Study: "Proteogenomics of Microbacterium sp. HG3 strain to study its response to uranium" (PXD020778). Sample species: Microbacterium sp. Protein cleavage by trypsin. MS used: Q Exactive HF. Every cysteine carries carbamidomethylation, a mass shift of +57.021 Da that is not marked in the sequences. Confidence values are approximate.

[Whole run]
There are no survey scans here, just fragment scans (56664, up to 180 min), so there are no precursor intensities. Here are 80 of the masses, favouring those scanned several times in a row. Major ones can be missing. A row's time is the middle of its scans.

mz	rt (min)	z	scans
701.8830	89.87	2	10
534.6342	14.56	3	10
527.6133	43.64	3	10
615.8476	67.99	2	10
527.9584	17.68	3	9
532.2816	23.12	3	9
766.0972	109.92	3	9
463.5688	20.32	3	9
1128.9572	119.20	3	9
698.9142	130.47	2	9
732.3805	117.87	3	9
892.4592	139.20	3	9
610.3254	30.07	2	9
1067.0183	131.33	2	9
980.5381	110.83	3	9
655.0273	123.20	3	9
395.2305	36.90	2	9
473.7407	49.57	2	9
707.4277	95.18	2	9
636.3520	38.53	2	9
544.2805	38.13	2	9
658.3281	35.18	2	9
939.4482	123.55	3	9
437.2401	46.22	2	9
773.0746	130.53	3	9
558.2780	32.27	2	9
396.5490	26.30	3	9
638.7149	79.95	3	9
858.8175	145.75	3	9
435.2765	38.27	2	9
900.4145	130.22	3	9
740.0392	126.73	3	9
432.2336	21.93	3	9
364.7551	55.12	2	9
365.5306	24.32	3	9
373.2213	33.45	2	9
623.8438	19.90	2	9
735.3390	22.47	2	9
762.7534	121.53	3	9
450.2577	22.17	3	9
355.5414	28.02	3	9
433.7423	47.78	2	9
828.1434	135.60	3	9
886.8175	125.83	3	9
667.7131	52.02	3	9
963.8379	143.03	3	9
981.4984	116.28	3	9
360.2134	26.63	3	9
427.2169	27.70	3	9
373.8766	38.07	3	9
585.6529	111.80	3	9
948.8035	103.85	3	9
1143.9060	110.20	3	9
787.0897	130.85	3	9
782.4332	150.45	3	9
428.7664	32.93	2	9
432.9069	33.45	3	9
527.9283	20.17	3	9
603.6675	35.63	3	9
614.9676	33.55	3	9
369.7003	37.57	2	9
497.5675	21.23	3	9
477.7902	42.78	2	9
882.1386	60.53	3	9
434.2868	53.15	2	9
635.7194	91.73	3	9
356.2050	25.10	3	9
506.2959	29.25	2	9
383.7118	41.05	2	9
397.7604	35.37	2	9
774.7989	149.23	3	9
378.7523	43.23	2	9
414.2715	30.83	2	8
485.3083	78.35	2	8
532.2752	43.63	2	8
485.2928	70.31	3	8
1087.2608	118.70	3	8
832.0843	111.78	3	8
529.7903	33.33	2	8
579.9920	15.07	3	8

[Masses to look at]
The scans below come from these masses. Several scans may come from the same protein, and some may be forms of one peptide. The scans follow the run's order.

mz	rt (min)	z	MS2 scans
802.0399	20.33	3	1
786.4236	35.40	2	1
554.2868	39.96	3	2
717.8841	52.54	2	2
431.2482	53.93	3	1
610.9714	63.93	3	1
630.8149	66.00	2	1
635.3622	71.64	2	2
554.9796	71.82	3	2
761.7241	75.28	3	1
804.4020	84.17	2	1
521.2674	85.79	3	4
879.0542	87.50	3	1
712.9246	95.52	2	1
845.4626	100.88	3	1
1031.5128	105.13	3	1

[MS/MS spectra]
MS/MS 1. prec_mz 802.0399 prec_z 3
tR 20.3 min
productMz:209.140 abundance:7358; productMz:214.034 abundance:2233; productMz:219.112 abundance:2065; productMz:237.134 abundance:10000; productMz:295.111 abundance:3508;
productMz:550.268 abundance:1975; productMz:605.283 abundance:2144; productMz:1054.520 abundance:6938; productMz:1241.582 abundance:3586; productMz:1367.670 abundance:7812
Fragment assignments: y5 (605.283) | y11 (1241.582) | b2 (295.111)
Possible peptides:
* YMVHGTSHHLGIDVHDCAQAR: possible

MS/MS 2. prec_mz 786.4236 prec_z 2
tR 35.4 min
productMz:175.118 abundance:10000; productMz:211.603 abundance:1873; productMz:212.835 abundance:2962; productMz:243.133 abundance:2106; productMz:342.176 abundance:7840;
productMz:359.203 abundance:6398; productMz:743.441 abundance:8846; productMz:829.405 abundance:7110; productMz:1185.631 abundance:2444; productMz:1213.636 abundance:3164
Fragment assignments: y1 (175.118) | y3 (359.203) | y7 (743.441) | b2 (243.133) | b7 (829.405) | b11 (1213.636) | y3-NH3 (342.176)
Possible peptides:
* LESERVDITAVPSR: probable

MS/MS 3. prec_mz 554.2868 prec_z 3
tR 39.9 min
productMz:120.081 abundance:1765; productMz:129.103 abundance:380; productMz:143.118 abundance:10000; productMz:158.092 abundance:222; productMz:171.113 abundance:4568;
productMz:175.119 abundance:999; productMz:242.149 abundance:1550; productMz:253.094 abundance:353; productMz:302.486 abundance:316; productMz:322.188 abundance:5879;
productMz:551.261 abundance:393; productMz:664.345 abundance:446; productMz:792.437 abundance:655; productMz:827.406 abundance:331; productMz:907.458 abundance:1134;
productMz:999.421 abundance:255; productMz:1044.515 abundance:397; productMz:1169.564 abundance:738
Fragment assignments: y1 (175.119) | y2 (322.188) | y4 (551.261) | y5 (664.345) | y6 (792.437) | y7 (907.458) | y8 (1044.515) | b2 (171.113) | b3 (242.149) | y1-NH3 (158.092) | a2 (143.118) | int. HD (253.094) | immonium F (120.081)
Possible peptides:
* AVAVFEHDKINDFR: confident

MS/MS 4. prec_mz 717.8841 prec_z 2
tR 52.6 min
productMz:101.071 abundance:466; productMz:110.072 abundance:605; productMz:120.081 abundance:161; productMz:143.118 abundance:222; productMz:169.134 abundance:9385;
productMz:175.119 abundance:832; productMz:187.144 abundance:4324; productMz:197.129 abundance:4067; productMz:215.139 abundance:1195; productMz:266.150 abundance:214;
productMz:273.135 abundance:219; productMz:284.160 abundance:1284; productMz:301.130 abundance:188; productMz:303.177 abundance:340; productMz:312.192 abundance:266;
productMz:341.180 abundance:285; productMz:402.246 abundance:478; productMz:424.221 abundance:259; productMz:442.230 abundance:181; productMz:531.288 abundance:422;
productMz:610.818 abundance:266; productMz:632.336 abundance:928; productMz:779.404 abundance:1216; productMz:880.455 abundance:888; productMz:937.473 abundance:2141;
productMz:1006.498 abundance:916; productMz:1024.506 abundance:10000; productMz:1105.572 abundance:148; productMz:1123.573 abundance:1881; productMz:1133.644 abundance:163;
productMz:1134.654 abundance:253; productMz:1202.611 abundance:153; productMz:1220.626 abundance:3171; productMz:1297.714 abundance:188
Fragment assignments: y1 (175.119) | y2 (303.177) | y3 (402.246) | y4 (531.288) | y5 (632.336) | y6 (779.404) | y7 (880.455) | y8 (937.473) | y9 (1024.506) | y10 (1123.573) | y11 (1220.626) | y11²⁺ (610.818) | b2 (215.139) | b3 (312.192) | y9-H2O (1006.498) | y10-H2O (1105.572) | y11-H2O (1202.611) | b2-H2O (197.129) | a2 (187.144) | int. PVS-H2O (266.150) | int. PVS (284.160) | int. PVSG (341.180) | int. PVSGT (442.230) | immonium Q (101.071) | immonium F (120.081)
Possible peptides:
* TLPVSGTFTEVQR: confident

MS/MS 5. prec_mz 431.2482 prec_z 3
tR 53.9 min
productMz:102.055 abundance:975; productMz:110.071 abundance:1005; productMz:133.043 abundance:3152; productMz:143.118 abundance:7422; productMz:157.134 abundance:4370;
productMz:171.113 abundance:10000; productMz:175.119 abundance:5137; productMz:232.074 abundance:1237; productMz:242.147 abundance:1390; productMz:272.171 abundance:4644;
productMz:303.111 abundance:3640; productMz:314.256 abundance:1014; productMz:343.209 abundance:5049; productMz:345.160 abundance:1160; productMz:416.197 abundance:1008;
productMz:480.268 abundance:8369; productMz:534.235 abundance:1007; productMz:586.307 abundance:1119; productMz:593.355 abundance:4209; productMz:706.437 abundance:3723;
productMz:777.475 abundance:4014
Fragment assignments: y1 (175.119) | y2 (272.171) | y3 (343.209) | y4 (480.268) | y5 (593.355) | y6 (706.437) | y7 (777.475) | b2 (171.113) | b6 (586.307) | a2 (143.118) | int. AC (232.074) | int. ACA (303.111) | int. LAC (345.160) | int. LACA (416.197) | immonium H (110.071) | immonium C(cam) (133.043)
Possible peptides:
* IGLACALIHAPR: confident

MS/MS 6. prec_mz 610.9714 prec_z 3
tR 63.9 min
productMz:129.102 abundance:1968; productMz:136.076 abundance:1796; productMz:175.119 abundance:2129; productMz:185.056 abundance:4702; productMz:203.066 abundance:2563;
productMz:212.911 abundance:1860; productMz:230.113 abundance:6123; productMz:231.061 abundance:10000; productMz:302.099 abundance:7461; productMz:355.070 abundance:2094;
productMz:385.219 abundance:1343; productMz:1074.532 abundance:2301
Fragment assignments: y1 (175.119) | y9 (1074.532) | b2 (231.061) | b3 (302.099) | y3-NH3 (385.219) | a2 (203.066) | int. TQ (230.113)
Possible peptides:
* DDALTQITADHTFVQR: probable

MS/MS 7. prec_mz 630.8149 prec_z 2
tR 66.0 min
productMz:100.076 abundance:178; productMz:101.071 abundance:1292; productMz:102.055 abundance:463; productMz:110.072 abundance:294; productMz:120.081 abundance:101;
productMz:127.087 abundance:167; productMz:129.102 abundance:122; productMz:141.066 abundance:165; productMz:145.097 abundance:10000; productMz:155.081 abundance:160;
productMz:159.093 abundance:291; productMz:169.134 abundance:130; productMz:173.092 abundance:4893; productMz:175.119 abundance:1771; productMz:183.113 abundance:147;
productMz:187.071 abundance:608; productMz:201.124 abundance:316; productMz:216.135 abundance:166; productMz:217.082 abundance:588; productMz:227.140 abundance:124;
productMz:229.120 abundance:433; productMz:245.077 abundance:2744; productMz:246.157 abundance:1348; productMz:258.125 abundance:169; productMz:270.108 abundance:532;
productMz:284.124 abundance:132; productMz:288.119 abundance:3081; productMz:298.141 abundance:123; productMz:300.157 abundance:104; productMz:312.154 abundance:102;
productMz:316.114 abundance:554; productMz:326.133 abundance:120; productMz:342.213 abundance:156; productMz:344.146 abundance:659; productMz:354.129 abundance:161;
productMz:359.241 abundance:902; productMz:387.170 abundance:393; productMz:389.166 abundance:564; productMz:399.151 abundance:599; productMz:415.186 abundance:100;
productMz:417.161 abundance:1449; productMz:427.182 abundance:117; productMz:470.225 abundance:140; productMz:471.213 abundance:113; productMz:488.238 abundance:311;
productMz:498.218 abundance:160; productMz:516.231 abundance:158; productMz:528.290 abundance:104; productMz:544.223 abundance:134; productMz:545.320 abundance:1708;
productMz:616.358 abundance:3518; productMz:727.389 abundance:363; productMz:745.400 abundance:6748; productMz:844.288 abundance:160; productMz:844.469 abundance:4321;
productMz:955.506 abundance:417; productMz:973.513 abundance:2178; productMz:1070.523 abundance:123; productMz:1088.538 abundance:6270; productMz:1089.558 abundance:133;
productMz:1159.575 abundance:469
Fragment assignments: y1 (175.119) | y2 (246.157) | y3 (359.241) | y4 (545.320) | y5 (616.358) | y6 (745.400) | y7 (844.469) | y8 (973.513) | y9 (1088.538) | y10 (1159.575) | b2 (173.092) | b3 (288.119) | b4 (417.161) | b5 (516.231) | y3-NH3 (342.213) | y4-NH3 (528.290) | y6-H2O (727.389) | y8-H2O (955.506) | y9-H2O (1070.523) | b2-H2O (155.081) | b3-H2O (270.108) | b4-H2O (399.151) | b5-H2O (498.218) | a2 (145.097) | a4 (389.166) | a5 (488.238) | int. AD (187.071) | int. EV-CO (201.124) | int. DE-CO (217.082) | int. EV (229.120) | int. DE (245.077) | int. AW (258.125) | int. VEA (300.157) | int. ADE (316.114) | int. DEV-H2O (326.133) | int. DEV (344.146) | int. EAW (387.170) | int. ADEV (415.186) | immonium E (102.055) | immonium W (159.093)
Possible peptides:
* TADEVEAWIAR: confident

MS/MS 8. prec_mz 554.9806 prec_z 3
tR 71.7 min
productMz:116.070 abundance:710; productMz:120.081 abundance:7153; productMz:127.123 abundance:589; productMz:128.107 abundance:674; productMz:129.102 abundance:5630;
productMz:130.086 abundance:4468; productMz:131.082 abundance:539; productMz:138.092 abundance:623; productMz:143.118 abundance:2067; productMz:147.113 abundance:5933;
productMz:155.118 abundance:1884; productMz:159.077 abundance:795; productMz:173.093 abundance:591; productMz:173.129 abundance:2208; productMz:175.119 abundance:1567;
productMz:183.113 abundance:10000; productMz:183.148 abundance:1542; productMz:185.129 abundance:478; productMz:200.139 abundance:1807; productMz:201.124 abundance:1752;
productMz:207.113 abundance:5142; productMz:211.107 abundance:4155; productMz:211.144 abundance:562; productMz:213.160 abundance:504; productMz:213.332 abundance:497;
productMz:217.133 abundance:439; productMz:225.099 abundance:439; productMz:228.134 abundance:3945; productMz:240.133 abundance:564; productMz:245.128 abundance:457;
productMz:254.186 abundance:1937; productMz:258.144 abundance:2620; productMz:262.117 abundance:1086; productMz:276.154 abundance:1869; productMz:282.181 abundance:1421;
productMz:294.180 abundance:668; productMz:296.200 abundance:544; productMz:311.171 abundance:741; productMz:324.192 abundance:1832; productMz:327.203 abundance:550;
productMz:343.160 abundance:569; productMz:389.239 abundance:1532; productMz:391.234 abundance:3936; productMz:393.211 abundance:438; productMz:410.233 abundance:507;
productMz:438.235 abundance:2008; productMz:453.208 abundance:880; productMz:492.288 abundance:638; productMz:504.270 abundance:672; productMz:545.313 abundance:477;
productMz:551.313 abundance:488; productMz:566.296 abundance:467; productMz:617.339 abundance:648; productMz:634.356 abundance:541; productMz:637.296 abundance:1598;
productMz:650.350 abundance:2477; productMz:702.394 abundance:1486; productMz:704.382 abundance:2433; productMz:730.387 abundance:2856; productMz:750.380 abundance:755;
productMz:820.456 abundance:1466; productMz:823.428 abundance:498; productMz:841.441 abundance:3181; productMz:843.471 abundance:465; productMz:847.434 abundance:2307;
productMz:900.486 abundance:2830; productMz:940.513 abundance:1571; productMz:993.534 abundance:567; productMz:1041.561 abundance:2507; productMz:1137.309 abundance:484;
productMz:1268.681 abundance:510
Fragment assignments: y1 (147.113) | y2 (294.180) | y3 (391.234) | y6 (650.350) | y8 (820.456) | b6 (730.387) | b7 (843.471) | b8 (900.486) | y1-H2O (129.102) | y1-NH3 (130.086) | y5-H2O (545.313) | a2 (207.113) | a6 (702.394) | int. GLS-H2O (240.133) | int. GLS (258.144) | immonium F (120.081)
Possible peptides:
* SFERPLIGLSATPFK: confident

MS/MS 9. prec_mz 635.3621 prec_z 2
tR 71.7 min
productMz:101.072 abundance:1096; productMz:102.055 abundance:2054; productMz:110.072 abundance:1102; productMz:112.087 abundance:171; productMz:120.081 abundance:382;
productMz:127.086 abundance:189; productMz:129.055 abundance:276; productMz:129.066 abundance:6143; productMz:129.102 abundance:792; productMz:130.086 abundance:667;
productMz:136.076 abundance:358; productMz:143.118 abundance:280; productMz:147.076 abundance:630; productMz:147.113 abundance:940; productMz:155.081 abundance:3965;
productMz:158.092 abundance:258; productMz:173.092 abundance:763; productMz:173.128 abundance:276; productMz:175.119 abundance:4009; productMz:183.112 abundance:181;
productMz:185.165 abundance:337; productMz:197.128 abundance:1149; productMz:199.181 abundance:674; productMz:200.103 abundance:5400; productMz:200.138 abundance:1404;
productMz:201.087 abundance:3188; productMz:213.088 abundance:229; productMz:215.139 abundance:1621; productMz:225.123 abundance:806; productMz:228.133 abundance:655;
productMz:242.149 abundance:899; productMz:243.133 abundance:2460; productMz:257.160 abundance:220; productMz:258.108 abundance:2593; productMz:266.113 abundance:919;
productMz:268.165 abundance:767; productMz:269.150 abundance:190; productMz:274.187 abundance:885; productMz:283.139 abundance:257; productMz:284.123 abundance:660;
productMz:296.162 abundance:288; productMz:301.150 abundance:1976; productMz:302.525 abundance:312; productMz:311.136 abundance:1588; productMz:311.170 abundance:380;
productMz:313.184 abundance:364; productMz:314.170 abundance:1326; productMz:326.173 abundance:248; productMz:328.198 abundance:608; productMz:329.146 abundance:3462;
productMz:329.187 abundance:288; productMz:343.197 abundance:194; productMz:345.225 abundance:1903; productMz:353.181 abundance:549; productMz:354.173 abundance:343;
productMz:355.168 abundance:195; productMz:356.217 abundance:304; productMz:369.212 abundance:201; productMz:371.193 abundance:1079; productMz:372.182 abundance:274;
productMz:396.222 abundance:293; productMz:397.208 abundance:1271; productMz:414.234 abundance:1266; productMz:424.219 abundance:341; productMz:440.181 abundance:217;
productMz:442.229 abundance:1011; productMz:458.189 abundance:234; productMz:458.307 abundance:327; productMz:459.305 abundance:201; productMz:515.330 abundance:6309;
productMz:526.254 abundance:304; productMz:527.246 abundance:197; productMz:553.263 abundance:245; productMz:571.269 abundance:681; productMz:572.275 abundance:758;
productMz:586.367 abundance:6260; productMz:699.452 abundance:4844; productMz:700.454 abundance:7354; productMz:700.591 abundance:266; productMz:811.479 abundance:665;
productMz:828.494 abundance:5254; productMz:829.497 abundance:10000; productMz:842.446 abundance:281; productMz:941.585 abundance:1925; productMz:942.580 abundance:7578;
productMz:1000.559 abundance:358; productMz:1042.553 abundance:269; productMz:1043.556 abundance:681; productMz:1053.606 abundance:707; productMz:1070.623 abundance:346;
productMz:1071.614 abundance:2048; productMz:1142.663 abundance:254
Fragment assignments: y1 (175.119) | y2 (274.187) | y3 (345.225) | y4 (458.307) | y5 (515.330) | y6 (586.367) | y7 (699.452) | y8 (828.494) | y9 (941.585) | y10 (1070.623) | b2 (129.066) | b3 (200.103) | b4 (329.146) | b5 (442.229) | b6 (571.269) | y1-NH3 (158.092) | y2-NH3 (257.160) | y3-NH3 (328.198) | b4-H2O (311.136) | b5-H2O (424.219) | b6-H2O (553.263) | a2 (101.072) | a4 (301.150) | a5 (414.234) | int. AE-CO (173.092) | int. AE (201.087) | int. EL-CO (215.139) | int. EL-H2O (225.123) | int. LAG (242.149) | int. EL (243.133) | int. GAE (258.108) | int. AEL-H2O (296.162) | int. AEL (314.170) | int. LEL (356.217) | int. GAEL (371.193) | immonium E (102.055) | immonium R-NH3 (112.087)
Possible peptides:
* AGAELELAGIAVR: confident

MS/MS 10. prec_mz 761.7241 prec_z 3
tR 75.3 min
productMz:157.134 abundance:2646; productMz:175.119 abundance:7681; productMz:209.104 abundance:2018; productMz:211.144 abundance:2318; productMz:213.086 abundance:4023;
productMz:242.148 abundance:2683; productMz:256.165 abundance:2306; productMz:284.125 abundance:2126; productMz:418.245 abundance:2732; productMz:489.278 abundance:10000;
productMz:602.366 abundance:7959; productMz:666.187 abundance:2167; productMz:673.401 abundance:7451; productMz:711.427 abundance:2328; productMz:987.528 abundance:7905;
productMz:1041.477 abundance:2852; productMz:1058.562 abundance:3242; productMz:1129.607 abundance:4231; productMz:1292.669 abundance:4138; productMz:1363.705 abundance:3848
Fragment assignments: y1 (175.119) | y4 (418.245) | y5 (489.278) | y6 (602.366) | y7 (673.401) | y10 (987.528) | y11 (1058.562) | y12 (1129.607) | y13 (1292.669) | y14 (1363.705) | b3 (256.165) | int. HA (209.104) | int. LP (211.144) | int. PD (213.086) | int. PDA (284.125)
Possible peptides:
* AALPDAPFHAYAAGEQALASGVR: confident

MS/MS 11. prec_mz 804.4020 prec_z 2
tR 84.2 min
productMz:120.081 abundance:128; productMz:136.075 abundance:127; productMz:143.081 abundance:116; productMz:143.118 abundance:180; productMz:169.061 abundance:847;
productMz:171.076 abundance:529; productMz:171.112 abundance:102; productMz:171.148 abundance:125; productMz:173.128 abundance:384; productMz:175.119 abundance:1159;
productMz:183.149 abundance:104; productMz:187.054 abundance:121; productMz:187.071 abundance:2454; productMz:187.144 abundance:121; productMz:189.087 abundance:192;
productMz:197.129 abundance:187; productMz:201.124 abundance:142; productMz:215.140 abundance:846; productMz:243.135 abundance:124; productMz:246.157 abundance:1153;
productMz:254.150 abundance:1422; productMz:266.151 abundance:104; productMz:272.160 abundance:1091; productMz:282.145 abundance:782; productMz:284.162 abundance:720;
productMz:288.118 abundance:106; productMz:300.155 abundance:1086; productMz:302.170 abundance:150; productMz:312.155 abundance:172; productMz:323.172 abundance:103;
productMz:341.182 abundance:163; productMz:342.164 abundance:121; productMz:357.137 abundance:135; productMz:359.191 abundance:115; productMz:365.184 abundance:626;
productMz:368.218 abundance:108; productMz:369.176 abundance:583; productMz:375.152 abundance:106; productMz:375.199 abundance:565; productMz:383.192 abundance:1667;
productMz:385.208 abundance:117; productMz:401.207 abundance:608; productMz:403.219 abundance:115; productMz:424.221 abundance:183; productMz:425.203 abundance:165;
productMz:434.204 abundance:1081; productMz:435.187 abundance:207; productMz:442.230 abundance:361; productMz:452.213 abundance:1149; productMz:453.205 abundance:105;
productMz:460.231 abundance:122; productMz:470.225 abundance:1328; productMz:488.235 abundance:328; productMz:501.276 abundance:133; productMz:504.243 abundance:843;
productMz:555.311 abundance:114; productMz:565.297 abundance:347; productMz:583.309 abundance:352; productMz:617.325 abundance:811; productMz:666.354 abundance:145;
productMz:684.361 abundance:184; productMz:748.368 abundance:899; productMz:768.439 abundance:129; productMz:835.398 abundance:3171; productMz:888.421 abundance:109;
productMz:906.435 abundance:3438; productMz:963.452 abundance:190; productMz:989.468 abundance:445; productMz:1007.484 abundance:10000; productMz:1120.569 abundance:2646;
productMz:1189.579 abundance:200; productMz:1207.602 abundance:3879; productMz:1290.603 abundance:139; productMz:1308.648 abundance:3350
Fragment assignments: y1 (175.119) | y2 (246.157) | y3 (375.199) | y4 (504.243) | y5 (617.325) | y6 (748.368) | y7 (835.398) | y8 (906.435) | y9 (1007.484) | y10 (1120.569) | y11 (1207.602) | y12 (1308.648) | b2 (187.071) | b3 (300.155) | b4 (401.207) | b5 (488.235) | y8-H2O (888.421) | y9-H2O (989.468) | y11-H2O (1189.579) | b2-H2O (169.061) | b3-H2O (282.145) | b4-H2O (383.192) | b5-H2O (470.225) | b6-H2O (583.309) | b7-H2O (684.361) | a3 (272.160) | int. GI-CO (143.118) | int. TS-H2O (171.076) | int. GI (171.112) | int. SI-CO (173.128) | int. IT-CO (187.144) | int. TS (189.087) | int. IT-H2O (197.129) | int. SI (201.124) | int. IT (215.140) | int. IE (243.135) | int. ITS-H2O (284.162) | int. ITS (302.170) | int. GITS (359.191) | int. TSIT (403.219)
Possible peptides:
* EGITSITASMIEEAR: confident

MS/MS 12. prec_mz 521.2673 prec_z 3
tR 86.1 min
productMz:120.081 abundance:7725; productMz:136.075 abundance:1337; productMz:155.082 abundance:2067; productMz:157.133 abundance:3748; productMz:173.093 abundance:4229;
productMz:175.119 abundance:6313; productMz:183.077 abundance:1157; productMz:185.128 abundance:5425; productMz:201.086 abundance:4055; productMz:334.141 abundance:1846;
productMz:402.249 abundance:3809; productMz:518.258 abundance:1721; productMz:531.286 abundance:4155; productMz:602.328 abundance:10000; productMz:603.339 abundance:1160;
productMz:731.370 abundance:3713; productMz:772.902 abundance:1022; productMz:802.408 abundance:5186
Fragment assignments: y1 (175.119) | y3 (402.249) | y4 (531.286) | y5 (602.328) | y6 (731.370) | y7 (802.408) | b2 (185.128) | b5 (518.258) | a2 (157.133) | int. EA-CO (173.093) | int. EA-H2O (183.077) | int. EA (201.086) | int. AFD (334.141) | immonium F (120.081)
Possible peptides:
* LAAFDLEAEAENLR: confident

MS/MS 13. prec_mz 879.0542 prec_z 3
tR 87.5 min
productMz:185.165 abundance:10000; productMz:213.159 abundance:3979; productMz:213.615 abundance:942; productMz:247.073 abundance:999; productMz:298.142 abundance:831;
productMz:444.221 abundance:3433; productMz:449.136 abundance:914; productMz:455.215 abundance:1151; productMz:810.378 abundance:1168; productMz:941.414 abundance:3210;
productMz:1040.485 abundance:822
Fragment assignments: y4 (444.221) | y7 (810.378) | y8 (941.414) | y9 (1040.485) | b2 (213.159) | a2 (185.165) | int. DM (247.073)
Possible peptides:
* VLSDMDSDPELDMFVMHTQPGDR: possible

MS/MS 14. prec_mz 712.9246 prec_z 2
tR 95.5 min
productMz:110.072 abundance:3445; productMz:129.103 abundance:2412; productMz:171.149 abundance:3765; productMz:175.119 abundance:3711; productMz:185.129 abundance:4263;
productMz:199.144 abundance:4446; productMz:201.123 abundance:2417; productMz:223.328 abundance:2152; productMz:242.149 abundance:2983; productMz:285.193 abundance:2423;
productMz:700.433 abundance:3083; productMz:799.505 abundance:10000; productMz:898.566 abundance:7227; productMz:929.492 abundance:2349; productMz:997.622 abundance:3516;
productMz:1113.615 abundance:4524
Fragment assignments: y1 (175.119) | y6 (700.433) | y7 (799.505) | y8 (898.566) | y9 (997.622) | b2 (185.129) | b3 (242.149) | int. VV-CO (171.149) | int. VV (199.144)
Possible peptides:
* LAGADVVVVVDVLR: confident

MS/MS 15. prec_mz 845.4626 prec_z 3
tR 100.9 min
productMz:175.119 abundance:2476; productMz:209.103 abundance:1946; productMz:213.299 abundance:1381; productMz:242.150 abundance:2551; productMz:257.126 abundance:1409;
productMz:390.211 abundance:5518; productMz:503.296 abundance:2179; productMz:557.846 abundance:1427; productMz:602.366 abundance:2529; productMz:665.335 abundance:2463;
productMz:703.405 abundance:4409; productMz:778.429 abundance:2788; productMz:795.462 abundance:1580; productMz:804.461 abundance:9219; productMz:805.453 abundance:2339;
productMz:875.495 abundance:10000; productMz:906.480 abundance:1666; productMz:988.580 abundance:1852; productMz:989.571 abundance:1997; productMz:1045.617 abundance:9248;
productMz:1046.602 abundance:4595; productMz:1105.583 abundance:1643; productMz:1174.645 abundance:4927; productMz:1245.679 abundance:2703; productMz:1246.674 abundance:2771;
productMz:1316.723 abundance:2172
Fragment assignments: y1 (175.119) | y4 (390.211) | y5 (503.296) | y6 (602.366) | y7 (703.405) | y8 (804.461) | y9 (875.495) | y10 (988.580) | y11 (1045.617) | y12 (1174.645) | y13 (1245.679) | y14 (1316.723) | b2 (209.103) | b7 (665.335) | b8 (778.429) | b9 (906.480) | b11 (1105.583) | int. LQ (242.150) | int. QQ (257.126) | y13 M+1 (1246.674)
Possible peptides:
* AHAQSAVLQQALAAEGIATTVLGGTR: confident

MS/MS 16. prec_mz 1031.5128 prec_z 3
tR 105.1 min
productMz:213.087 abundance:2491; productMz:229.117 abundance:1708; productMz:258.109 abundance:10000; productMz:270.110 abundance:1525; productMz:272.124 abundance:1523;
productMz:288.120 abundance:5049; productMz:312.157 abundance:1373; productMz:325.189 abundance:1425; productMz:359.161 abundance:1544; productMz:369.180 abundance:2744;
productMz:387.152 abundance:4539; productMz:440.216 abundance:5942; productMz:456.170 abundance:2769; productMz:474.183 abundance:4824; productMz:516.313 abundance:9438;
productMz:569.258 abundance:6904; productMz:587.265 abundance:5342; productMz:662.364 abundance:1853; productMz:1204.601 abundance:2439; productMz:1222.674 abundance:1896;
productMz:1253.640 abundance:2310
Fragment assignments: y4 (516.313) | y11 (1222.674) | y24²⁺ (1253.640) | b3 (258.109) | b4 (387.152) | b5 (474.183) | b6 (587.265) | b5-H2O (456.170) | b6-H2O (569.258) | int. PD (213.087) | int. DL (229.117) | int. AES-H2O (270.110) | int. AAE (272.124) | int. AES (288.120) | int. NPDL (440.216)
Possible peptides:
* DAAESLVDDGWADAVAAGRPVIANPDLVER: possible

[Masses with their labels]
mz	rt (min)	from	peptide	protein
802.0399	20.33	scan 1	YMVHGTSHHLGIDVHDCAQAR (uncertain)	Xaa-Pro aminopeptidase (A0AAD3ZZT5), if the peptide is right
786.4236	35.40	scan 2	LESERVDITAVPSR	-
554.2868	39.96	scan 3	AVAVFEHDKINDFR	-
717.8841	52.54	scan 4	TLPVSGTFTEVQR	Xaa-Pro aminopeptidase (A0AAD3ZZT5)
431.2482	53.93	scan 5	IGLACALIHAPR	ABC transporter ATP-binding protein (A0AAJ5VCL7)
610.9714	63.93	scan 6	DDALTQITADHTFVQR	Protein phosphatase 2C domain-containing protein (A0ACD4B6I0)
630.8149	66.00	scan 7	TADEVEAWIAR	Xaa-Pro aminopeptidase (A0AAD3ZZT5)
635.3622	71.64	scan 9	AGAELELAGIAVR	Homoserine dehydrogenase (A0AAD3ZZJ3)
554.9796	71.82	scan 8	SFERPLIGLSATPFK	-
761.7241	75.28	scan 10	AALPDAPFHAYAAGEQALASGVR	-
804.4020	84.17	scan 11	EGITSITASMIEEAR	Homoserine dehydrogenase (A0AAD3ZZJ3)
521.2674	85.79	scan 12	LAAFDLEAEAENLR	-
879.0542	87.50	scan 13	VLSDMDSDPELDMFVMHTQPGDR (uncertain)	Protein phosphatase 2C domain-containing protein (A0ACD4B6I0), if the peptide is right
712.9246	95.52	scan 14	LAGADVVVVVDVLR	-
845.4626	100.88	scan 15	AHAQSAVLQQALAAEGIATTVLGGTR	-
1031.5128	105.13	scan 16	DAAESLVDDGWADAVAAGRPVIANPDLVER (uncertain)	-

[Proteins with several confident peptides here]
- Scans 4 and 7: 2 peptides of Xaa-Pro aminopeptidase (F6W70_05575, A0AAD3ZZT5, Microbacterium maritypicum). These scans cover residues 303-315 and 460-470 of its 473 residues. Scan 1 may belong here too.
- Scans 9 and 11: 2 peptides of Homoserine dehydrogenase (F6W70_06435, A0AAD3ZZJ3, Microbacterium maritypicum). These scans cover residues 36-48 and 227-241 of its 434 residues.